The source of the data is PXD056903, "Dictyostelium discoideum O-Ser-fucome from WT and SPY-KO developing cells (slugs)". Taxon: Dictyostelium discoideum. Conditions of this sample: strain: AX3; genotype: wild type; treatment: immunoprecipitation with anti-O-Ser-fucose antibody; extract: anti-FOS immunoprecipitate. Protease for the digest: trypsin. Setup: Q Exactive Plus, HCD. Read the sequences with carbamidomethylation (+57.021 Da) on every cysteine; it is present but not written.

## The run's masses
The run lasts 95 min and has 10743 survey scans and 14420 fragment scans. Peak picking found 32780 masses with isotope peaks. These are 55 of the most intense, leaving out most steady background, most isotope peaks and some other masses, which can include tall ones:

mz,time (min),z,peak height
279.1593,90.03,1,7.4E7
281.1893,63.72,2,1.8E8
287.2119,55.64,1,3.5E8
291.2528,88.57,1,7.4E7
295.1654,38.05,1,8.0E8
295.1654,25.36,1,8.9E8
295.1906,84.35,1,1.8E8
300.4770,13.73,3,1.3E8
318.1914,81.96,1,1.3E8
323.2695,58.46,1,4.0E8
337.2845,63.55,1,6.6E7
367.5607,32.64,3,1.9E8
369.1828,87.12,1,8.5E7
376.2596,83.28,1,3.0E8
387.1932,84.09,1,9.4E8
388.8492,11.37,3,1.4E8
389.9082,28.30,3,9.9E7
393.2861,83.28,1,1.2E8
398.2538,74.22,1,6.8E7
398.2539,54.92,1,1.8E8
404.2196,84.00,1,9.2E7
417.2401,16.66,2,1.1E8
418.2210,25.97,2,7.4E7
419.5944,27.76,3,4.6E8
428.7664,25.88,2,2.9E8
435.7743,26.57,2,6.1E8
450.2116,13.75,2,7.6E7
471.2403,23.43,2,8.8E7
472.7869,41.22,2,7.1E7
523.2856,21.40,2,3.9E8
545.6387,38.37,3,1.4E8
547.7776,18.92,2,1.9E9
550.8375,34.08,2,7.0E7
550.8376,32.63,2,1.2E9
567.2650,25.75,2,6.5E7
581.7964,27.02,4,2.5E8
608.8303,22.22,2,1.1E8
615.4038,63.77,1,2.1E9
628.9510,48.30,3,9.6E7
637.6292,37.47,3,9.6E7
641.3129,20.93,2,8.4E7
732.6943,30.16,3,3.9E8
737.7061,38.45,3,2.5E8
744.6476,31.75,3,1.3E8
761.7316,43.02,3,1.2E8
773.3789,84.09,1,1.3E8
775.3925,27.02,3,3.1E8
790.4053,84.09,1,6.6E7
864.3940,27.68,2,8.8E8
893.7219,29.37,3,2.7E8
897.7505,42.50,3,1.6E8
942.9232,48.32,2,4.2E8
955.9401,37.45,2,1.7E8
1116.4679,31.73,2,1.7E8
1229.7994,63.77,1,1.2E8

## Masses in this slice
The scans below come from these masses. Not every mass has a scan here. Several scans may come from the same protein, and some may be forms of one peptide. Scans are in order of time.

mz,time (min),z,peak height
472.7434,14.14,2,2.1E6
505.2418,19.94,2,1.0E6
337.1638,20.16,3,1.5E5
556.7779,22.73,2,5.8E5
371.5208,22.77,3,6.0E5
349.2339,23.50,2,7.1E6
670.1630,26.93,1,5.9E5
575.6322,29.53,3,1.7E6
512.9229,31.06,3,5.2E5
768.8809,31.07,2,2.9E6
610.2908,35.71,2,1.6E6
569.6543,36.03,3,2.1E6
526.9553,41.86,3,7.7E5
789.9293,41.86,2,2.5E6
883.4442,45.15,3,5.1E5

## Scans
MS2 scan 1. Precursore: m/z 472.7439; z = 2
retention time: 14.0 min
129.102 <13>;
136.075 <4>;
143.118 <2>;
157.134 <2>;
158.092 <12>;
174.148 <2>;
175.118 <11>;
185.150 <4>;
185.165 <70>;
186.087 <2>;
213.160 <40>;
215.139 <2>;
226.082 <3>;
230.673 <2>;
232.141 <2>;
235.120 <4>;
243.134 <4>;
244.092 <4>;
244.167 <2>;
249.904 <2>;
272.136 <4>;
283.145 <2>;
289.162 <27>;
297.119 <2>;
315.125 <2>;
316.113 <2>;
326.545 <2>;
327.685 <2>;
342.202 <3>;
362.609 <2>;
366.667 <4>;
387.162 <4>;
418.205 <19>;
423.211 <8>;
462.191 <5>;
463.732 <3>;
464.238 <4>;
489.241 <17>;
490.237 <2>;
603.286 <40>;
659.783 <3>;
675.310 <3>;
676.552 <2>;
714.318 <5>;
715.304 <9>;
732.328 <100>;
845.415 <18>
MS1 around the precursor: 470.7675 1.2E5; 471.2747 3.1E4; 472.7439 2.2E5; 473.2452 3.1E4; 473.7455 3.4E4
Proposed peptides:
- VLENAEGGR | 99%
From: Heat shock 70 kDa protein, mitochondrial (mhsp70, Q8I0H7)
Peak labels: 158.09 = y1-NH3, 175.12 = y1, 185.17 = a2, 186.09 = NA internal, 213.16 = b2, 215.14 = LE-CO internal, 226.08 = EN-H2O internal, 232.14 = y2, 243.13 = LE internal, 244.09 = EN internal, 272.14 = y3-NH3, 289.16 = y3, 342.20 = b3, 366.67 = y7 2+, 418.21 = y4, 423.21 = y8 2+, 489.24 = y5, 603.29 = y6, 714.32 = y7-H2O, 715.30 = y7-NH3, 732.33 = y7, 845.42 = y8

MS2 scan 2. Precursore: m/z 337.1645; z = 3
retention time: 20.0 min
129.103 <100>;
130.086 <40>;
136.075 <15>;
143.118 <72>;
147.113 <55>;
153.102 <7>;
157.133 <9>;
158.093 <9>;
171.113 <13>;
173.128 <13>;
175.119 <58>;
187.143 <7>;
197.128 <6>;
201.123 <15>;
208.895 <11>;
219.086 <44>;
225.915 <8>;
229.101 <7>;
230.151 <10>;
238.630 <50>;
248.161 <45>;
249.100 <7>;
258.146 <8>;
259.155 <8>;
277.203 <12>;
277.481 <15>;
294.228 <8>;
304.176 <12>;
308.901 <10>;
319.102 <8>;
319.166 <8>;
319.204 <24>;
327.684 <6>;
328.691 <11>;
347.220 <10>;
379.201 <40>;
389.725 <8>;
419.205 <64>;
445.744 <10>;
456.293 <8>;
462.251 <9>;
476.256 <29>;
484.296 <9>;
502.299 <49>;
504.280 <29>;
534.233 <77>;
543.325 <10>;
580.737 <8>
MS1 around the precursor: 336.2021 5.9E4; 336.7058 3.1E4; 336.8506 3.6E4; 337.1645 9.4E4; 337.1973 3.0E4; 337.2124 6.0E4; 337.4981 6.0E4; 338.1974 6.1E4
Proposed peptides:
- RFDDPMTK | 99%
From: Heat shock 70 kDa protein, mitochondrial (mhsp70, Q8I0H7)
Peak labels: 129.10 = y1-H2O, 130.09 = y1-NH3, 147.11 = y1, 230.15 = y2-H2O, 238.63 = y4 2+, 248.16 = y2, 304.18 = b2, 379.20 = y3, 419.21 = b3, 476.26 = y4, 534.23 = b4

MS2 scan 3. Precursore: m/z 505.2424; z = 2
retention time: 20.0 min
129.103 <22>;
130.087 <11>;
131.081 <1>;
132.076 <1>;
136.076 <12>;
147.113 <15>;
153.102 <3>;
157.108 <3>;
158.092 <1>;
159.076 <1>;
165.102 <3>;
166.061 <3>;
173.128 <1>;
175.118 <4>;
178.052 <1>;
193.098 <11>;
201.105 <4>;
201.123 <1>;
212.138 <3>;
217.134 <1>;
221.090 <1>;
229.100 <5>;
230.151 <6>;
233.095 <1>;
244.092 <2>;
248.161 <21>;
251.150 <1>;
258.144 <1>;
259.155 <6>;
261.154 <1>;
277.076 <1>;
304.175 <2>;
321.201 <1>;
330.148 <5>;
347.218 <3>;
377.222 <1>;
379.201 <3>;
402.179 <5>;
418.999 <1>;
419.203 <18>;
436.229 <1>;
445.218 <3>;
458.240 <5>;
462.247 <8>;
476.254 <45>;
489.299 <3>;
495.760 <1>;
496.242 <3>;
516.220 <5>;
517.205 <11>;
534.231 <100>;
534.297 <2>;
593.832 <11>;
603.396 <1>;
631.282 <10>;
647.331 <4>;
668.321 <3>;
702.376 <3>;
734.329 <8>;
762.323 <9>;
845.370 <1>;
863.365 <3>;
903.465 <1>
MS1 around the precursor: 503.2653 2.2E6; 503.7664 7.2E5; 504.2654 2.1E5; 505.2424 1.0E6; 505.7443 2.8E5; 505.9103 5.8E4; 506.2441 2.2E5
Same neutral mass as scan 2, at another charge and at about the same time. Shared peaks include scan 2's b2, b3, b4, y1, y2, y3 and y4.
Proposed peptides:
- RFDDPMTK | 99%
From: Heat shock 70 kDa protein, mitochondrial (mhsp70, Q8I0H7)
Peak labels: 129.10 = y1-H2O, 130.09 = y1-NH3, 147.11 = y1, 201.11 = PM-CO internal, 229.10 = PM internal, 230.15 = y2-H2O, 233.10 = MT internal, 248.16 = y2, 304.18 = b2, 330.15 = PMT internal, 379.20 = y3, 402.18 = b3-NH3, 419.20 = b3, 458.24 = y4-H2O, 476.25 = y4, 496.24 = precursor-H2O 2+, 516.22 = b4-H2O, 517.21 = b4-NH3, 534.23 = b4, 631.28 = b5, 734.33 = a6, 762.32 = b6, 863.37 = b7

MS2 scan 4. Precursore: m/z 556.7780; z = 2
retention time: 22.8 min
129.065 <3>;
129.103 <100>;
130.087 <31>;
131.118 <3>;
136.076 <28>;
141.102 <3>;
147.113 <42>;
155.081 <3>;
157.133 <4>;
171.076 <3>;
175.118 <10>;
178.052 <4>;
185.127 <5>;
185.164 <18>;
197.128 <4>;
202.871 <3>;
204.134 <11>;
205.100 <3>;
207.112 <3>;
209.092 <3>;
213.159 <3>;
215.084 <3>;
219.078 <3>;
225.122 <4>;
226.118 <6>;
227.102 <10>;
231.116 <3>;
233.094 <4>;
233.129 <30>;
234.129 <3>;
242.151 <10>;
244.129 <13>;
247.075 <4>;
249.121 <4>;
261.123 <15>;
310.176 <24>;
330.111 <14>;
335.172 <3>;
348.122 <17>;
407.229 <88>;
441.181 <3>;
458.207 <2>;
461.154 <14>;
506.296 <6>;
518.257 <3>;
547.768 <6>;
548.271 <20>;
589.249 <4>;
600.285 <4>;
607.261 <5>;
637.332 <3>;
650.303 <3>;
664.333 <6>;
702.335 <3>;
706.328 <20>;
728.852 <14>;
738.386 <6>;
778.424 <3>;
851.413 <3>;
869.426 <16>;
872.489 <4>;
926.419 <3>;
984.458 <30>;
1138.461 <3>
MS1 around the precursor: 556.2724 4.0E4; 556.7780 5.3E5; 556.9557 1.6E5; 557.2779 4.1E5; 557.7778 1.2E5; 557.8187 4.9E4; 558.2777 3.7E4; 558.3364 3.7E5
Proposed peptides:
- KDMTMVPYK | 99%
From: Heat shock 70 kDa protein, mitochondrial (mhsp70, Q8I0H7)
Peak labels: 129.10 = y1-H2O, 130.09 = y1-NH3, 136.08 = imm Y, 147.11 = y1, 197.13 = VP internal, 205.10 = MT-CO internal, 215.08 = MT-H2O internal, 219.08 = DM-CO internal, 226.12 = b2-H2O, 227.10 = b2-NH3, 231.12 = MV internal, 233.09 = MT internal, 233.13 = PY-CO internal, 244.13 = b2, 247.08 = DM internal, 261.12 = PY internal, 310.18 = y2, 330.11 = DMT-H2O internal, 348.12 = DMT internal, 407.23 = y3, 458.21 = b4-H2O, 506.30 = y4, 547.77 = precursor-H2O 2+, 548.27 = precursor-NH3 2+, 589.25 = b5-H2O, 607.26 = b5, 637.33 = y5, 706.33 = b6, 738.39 = y6, 851.41 = y7-H2O, 869.43 = y7, 984.46 = y8

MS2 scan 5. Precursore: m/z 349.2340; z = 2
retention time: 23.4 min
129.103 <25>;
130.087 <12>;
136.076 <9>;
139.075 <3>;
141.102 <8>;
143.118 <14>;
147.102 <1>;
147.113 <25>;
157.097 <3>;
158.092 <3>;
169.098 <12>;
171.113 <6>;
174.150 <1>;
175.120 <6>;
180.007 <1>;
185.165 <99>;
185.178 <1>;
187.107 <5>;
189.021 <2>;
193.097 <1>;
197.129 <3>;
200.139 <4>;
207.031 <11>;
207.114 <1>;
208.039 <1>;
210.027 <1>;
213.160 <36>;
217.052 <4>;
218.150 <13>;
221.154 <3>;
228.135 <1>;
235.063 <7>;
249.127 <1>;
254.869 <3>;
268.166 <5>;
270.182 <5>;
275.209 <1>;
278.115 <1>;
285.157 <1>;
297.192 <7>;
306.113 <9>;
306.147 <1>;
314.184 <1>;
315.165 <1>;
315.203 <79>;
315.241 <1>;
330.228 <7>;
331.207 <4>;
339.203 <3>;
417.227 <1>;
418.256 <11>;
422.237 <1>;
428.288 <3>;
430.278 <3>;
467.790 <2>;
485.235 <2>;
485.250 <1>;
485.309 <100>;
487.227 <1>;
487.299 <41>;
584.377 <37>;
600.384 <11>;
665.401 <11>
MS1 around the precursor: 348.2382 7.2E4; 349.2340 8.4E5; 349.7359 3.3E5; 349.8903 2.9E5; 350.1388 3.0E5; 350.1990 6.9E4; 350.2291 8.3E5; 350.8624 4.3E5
Proposed peptides:
- IVGLPAK | 99%
From: Heat shock 70 kDa protein, mitochondrial (mhsp70, Q8I0H7)
Peak labels: 129.10 = y1-H2O, 130.09 = y1-NH3, 141.10 = PA-CO internal, 143.12 = GL-CO internal, 147.11 = y1, 157.10 = VG internal, 169.10 = PA internal, 171.11 = GL internal, 185.17 = a2, 200.14 = y2-H2O, 213.16 = b2, 218.15 = y2, 268.17 = GLP internal, 270.18 = b3, 297.19 = y3-H2O, 315.20 = y3, 339.20 = GLPA internal, 428.29 = y4, 485.31 = y5, 584.38 = y6

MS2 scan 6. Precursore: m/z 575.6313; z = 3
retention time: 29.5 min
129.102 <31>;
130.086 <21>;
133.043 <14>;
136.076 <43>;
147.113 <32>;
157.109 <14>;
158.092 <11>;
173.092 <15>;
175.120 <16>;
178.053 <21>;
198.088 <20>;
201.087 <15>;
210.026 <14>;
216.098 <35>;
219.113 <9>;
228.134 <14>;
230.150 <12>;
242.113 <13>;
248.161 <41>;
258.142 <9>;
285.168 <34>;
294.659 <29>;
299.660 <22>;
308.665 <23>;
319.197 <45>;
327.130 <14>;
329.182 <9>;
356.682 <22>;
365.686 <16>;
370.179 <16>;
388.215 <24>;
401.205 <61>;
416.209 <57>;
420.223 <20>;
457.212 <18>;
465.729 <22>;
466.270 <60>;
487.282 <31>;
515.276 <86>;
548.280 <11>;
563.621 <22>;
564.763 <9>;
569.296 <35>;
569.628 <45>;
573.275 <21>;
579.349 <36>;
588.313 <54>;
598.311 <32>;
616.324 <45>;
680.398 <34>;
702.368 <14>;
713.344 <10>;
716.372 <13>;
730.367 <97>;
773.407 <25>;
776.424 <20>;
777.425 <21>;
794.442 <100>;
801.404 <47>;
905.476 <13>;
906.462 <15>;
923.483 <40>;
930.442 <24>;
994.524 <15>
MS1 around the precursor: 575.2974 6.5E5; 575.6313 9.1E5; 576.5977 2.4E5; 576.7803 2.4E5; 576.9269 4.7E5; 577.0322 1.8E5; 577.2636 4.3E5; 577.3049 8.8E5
Proposed peptides:
- RQMVTNAENTLFATK selected as M+1 | 99%
From: Heat shock 70 kDa protein, mitochondrial (mhsp70, Q8I0H7)
Peak labels: 129.10 = y1-H2O, 130.09 = y1-NH3, 147.11 = y1, 173.09 = AT internal, 198.09 = TN-H2O internal, 201.09 = AE internal, 216.10 = TN internal, 219.11 = FA internal, 230.15 = y2-H2O, 248.16 = y2, 258.14 = b4 2+, 285.17 = b2, 299.66 = b5-H2O 2+, 308.67 = b5 2+, 319.20 = y3, 329.18 = NTL internal, 356.68 = b6-H2O 2+, 365.69 = b6 2+, 388.22 = a3, 401.21 = b7 2+, 416.21 = b3, 457.21 = b8-NH3 2+, 465.73 = b8 2+, 466.27 = y4, 487.28 = a4, 515.28 = b4, 564.76 = b10-NH3 2+, 569.30 = precursor-H2O 3+, 569.63 = precursor-NH3 3+, 573.28 = b10 2+, 579.35 = y5, 598.31 = b5-H2O, 616.32 = b5, 680.40 = y6, 702.37 = a6, 713.34 = b6-NH3, 730.37 = b6, 773.41 = a7, 776.42 = y7-H2O, 777.43 = y7-H2O isotope, 794.44 = y7, 801.40 = b7, 905.48 = y8-H2O, 906.46 = y8-NH3, 923.48 = y8, 930.44 = b8, 994.52 = y9

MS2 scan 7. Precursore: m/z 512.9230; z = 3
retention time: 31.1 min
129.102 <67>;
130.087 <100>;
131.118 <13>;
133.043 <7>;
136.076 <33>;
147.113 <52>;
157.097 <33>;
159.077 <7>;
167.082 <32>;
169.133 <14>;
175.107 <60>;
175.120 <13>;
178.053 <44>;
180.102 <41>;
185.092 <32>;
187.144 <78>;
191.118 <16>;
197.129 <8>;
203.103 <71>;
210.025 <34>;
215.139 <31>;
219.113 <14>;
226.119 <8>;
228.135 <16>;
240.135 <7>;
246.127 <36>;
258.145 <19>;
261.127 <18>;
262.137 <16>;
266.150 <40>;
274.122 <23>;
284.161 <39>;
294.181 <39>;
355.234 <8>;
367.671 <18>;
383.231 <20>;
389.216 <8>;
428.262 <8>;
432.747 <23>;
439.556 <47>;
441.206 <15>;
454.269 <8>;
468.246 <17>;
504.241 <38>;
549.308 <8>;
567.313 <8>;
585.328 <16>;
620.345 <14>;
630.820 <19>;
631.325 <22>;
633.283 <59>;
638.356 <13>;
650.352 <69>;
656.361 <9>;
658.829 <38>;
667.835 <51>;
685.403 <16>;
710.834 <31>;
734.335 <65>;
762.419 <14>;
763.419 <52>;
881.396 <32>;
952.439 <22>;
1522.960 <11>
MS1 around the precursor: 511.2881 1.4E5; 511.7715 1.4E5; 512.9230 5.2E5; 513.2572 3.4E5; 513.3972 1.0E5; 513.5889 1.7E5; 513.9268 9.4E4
Proposed peptides:
- TTPSVVAFTEDNQK | 99%
From: Heat shock 70 kDa protein, mitochondrial (mhsp70, Q8I0H7)
Peak labels: 129.10 = y1-H2O, 130.09 = y1-NH3, 147.11 = y1, 175.11 = a2, 185.09 = b2-H2O, 191.12 = AF-CO internal, 203.10 = b2, 219.11 = AF internal, 258.15 = y2-NH3, 266.15 = PSV-H2O internal, 284.16 = PSV internal, 367.67 = y6 2+, 383.23 = PSVV internal, 389.22 = y3, 441.21 = y7 2+, 454.27 = PSVVA internal, 468.25 = b5-H2O, 504.24 = y4, 567.31 = b6-H2O, 585.33 = b6, 633.28 = y5, 638.36 = b7-H2O, 656.36 = b7, 658.83 = y12-H2O 2+, 667.84 = y12 2+, 734.34 = y6, 881.40 = y7, 952.44 = y8

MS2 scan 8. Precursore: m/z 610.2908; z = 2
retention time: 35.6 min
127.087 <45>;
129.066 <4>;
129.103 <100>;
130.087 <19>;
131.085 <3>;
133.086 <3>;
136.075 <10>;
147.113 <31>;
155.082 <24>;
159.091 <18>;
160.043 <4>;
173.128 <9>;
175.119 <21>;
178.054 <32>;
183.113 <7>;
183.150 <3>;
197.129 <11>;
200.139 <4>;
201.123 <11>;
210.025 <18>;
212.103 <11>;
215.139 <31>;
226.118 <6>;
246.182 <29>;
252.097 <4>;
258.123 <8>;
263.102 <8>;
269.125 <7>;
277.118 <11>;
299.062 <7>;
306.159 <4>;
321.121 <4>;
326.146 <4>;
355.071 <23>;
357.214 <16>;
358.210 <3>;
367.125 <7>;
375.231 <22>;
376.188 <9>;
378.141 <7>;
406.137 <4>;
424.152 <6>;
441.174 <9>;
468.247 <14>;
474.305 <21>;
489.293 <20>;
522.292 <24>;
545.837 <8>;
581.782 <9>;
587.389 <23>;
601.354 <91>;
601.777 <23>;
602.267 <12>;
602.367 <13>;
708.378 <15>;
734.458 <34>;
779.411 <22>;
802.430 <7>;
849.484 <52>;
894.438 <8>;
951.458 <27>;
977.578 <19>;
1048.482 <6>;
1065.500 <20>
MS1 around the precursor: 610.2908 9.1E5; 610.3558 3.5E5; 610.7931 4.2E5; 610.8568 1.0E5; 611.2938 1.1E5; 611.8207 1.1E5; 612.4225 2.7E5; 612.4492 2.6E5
Proposed peptides:
- GPNGDAWFEVK | 99%
From: Heat shock 70 kDa protein, mitochondrial (mhsp70, Q8I0H7)
Peak labels: 127.09 = a2, 129.10 = y1-H2O, 130.09 = y1-NH3, 147.11 = y1, 155.08 = b2, 159.09 = imm W, 246.18 = y2, 252.10 = b3-NH3, 269.13 = b3, 326.15 = b4, 357.21 = y3-H2O, 376.19 = FEV internal, 424.15 = b5-NH3, 441.17 = b5, 522.29 = y4, 581.78 = y10 2+, 601.78 = precursor-NH3 2+, 708.38 = y5, 779.41 = y6, 894.44 = y7, 951.46 = y8, 1048.48 = y9-NH3, 1065.50 = y9

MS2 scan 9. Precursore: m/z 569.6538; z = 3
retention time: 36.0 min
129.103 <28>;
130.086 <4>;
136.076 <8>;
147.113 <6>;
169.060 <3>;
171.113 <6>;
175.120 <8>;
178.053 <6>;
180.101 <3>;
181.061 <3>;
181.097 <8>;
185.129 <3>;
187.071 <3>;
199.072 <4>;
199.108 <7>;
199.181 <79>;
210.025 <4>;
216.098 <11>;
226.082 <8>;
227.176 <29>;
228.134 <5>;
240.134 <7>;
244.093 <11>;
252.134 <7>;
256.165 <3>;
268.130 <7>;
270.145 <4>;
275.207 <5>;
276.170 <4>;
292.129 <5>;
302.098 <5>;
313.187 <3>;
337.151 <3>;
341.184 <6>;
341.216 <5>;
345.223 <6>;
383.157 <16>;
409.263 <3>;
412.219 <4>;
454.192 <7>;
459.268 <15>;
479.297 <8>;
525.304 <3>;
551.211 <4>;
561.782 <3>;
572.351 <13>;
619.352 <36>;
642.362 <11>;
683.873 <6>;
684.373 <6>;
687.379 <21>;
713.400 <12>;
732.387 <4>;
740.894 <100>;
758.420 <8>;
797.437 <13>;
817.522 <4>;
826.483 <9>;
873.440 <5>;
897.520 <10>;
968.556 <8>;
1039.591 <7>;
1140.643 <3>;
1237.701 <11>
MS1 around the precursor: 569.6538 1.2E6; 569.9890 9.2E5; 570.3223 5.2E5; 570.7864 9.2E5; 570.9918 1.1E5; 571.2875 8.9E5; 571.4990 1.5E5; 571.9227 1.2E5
Proposed peptides:
- IINEPTAAALAYGFKK | 99%
From: Heat shock 70 kDa protein, mitochondrial (mhsp70, Q8I0H7)
Peak labels: 129.10 = y1-H2O, 130.09 = y1-NH3, 136.08 = imm Y, 147.11 = y1, 171.11 = PT-CO internal, 181.10 = PT-H2O internal, 185.13 = AL internal, 199.11 = PT internal, 199.18 = a2, 216.10 = NE-CO internal, 226.08 = NE-H2O internal, 227.18 = b2, 228.13 = IN internal, 244.09 = NE internal, 252.13 = PTA-H2O internal, 256.17 = AAL internal, 270.15 = PTA internal, 275.21 = y2, 276.17 = FK internal, 292.13 = AYG internal, 341.18 = PTAA internal, 341.22 = b3, 412.22 = PTAAA internal, 479.30 = y4, 525.30 = PTAAAL internal, 619.35 = y12 2+, 642.36 = y5, 683.87 = y13 2+, 684.37 = y13 2+ isotope, 713.40 = y6, 732.39 = y14-NH3 2+, 740.89 = y14 2+, 797.44 = y15 2+, 826.48 = y7, 897.52 = y8, 968.56 = y9, 1039.59 = y10, 1140.64 = y11, 1237.70 = y12

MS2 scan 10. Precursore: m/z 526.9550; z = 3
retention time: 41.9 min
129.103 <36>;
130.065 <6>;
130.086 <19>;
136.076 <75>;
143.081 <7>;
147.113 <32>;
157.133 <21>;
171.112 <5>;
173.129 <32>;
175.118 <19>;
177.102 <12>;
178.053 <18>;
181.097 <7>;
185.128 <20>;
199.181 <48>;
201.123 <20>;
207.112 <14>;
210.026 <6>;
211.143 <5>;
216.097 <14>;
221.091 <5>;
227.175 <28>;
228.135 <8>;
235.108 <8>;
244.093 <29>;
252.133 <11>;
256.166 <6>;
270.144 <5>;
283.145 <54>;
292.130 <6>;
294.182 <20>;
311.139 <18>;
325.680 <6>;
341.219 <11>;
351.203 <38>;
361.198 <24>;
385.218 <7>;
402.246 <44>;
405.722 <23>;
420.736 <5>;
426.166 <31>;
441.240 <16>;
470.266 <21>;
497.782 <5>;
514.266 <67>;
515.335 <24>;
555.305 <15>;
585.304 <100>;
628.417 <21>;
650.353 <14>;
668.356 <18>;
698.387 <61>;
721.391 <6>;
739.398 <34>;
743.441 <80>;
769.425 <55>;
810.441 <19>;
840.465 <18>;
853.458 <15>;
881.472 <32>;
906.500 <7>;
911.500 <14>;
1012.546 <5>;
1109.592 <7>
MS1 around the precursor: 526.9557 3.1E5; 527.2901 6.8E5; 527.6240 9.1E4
Against scan 9, the neutral mass is about 128.10 Da lighter. Recurring here: scan 9's b2, b3 and y1. Shifted by that mass: scan 9's y4 to 351.20 (y3 here), y5 to 514.27 (y4 here), y6 to 585.30 (y5 here), y7 to 698.39 (y6 here), y8 to 769.43 (y7 here).
Proposed peptides:
- IINEPTAAALAYGFK | 99%
From: Heat shock 70 kDa protein, mitochondrial (mhsp70, Q8I0H7)
Peak labels: 129.10 = y1-H2O, 130.09 = y1-NH3, 136.08 = imm Y, 143.08 = AA internal, 147.11 = y1, 157.13 = AL-CO internal, 185.13 = AL internal, 199.18 = a2, 207.11 = AY-CO internal, 216.10 = NE-CO internal, 221.09 = YG internal, 227.18 = b2, 228.14 = IN internal, 235.11 = AY internal, 244.09 = NE internal, 252.13 = PTA-H2O internal, 256.17 = AAL internal, 270.14 = PTA internal, 292.13 = AYG internal, 294.18 = y2, 341.22 = b3, 351.20 = y3, 385.22 = y7 2+, 420.74 = y8 2+, 470.27 = b4, 514.27 = y4, 555.31 = y11 2+, 585.30 = y5, 650.35 = b6-H2O, 668.36 = b6, 698.39 = y6, 721.39 = b7-H2O, 739.40 = b7, 769.43 = y7, 810.44 = b8, 840.47 = y8, 881.47 = b9, 911.50 = y9, 1012.55 = y10, 1109.59 = y11
Probably mixed in: FYDILGVAR (2+), giving 175.12 = y1, 311.14 = b2, 402.25 = y4, 426.17 = b3, 515.34 = y5, 628.42 = y6, 743.44 = y7, 906.50 = y8

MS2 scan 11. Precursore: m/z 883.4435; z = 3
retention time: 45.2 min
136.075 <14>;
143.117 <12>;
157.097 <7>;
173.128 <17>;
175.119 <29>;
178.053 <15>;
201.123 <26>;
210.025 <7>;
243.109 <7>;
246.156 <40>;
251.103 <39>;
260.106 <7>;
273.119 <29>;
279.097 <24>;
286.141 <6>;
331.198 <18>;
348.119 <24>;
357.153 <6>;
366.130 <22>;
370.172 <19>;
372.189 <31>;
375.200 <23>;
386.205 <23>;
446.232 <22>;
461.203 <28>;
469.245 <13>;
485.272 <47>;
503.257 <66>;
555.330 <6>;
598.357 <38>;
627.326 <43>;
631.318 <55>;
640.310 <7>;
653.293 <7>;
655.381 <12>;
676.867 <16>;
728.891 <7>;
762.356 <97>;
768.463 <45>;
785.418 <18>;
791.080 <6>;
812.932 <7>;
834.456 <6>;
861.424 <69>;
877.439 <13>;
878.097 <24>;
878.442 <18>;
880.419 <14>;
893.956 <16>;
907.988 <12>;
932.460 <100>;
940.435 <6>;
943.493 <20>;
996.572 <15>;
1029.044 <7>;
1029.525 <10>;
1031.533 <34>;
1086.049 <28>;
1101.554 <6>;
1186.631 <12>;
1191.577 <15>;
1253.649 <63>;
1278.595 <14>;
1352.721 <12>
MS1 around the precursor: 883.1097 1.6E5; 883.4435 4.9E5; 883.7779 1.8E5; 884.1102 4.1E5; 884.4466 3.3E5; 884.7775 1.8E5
Proposed peptides:
- ISGQVIGIDLGTTNSCVAVMQGAEAR selected as M+1 | 99%
From: Heat shock 70 kDa protein, mitochondrial (mhsp70, Q8I0H7)
Peak labels: 173.13 = a2, 175.12 = y1, 201.12 = b2, 246.16 = y2, 260.11 = CV internal, 273.12 = SGQ internal, 286.14 = GID internal, 372.19 = SGQV internal, 375.20 = y3, 386.21 = b4, 446.23 = y4, 485.27 = b5, 503.26 = y5, 598.36 = b6, 631.32 = y6, 655.38 = b7, 762.36 = y7, 768.46 = b8, 861.42 = y8, 877.44 = precursor-NH3 3+, 932.46 = y9, 940.44 = y18 2+, 996.57 = b10, 1031.53 = y10, 1278.60 = y12, 1352.72 = b14-NH3

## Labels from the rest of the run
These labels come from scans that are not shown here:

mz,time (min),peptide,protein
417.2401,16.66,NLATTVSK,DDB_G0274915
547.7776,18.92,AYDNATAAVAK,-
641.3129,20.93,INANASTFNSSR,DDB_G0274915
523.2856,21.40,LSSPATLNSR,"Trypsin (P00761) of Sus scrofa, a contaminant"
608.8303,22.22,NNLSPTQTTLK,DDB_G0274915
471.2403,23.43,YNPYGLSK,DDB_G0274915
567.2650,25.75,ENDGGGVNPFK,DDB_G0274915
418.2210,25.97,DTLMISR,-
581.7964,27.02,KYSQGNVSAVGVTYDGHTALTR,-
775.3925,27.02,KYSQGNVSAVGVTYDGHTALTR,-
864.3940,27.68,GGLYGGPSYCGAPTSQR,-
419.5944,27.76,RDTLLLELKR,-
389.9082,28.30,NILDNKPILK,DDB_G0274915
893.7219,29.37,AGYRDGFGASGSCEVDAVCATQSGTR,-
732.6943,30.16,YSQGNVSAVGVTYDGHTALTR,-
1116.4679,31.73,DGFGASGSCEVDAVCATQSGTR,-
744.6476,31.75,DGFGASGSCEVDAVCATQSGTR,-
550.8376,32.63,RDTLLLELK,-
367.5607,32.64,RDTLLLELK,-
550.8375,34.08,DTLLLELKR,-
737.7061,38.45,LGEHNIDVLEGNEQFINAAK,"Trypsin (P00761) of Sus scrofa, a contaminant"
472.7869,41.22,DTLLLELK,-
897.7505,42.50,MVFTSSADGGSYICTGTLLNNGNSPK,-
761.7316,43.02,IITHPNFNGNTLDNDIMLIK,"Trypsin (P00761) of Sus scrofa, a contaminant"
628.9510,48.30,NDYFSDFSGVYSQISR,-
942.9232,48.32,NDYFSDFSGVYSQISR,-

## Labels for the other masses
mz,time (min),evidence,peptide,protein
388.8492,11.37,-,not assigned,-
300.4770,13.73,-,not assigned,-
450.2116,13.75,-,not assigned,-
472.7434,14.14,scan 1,VLENAEGGR,mhsp70
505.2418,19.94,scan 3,RFDDPMTK,mhsp70
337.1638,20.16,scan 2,RFDDPMTK,mhsp70
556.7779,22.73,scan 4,KDMTMVPYK,mhsp70
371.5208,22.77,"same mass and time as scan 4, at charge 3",KDMTMVPYK,mhsp70
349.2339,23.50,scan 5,IVGLPAK,mhsp70
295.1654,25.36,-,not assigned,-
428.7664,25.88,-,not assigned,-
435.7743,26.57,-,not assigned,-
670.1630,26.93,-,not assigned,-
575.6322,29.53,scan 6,RQMVTNAENTLFATK selected as M+1,mhsp70
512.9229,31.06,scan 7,TTPSVVAFTEDNQK,mhsp70
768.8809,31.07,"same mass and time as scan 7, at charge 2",TTPSVVAFTEDNQK,mhsp70
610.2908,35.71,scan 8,GPNGDAWFEVK,mhsp70
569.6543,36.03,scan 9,IINEPTAAALAYGFKK,mhsp70
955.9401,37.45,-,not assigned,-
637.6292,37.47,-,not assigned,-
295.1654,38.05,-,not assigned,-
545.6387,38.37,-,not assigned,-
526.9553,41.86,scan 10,IINEPTAAALAYGFK,mhsp70
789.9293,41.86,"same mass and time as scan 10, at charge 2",IINEPTAAALAYGFK,mhsp70
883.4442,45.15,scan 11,ISGQVIGIDLGTTNSCVAVMQGAEAR selected as M+1,mhsp70
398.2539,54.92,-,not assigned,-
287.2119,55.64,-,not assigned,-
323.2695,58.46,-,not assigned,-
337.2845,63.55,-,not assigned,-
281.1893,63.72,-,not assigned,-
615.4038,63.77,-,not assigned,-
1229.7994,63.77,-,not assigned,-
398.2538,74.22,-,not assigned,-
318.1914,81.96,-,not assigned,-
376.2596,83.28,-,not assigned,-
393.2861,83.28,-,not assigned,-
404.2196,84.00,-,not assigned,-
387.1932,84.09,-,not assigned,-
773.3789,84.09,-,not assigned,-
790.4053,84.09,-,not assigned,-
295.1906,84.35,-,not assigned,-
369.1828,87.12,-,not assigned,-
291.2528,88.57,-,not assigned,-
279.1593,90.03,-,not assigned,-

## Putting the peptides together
- Scans 1, 2, 3, 4, 5, 6, 7, 8, 9, 10 and 11: 10 peptides of Heat shock 70 kDa protein, mitochondrial (mhsp70, Q8I0H7). These scans cover residues 28-98, 104-120, 124-134 and 196-211 of its 658 residues.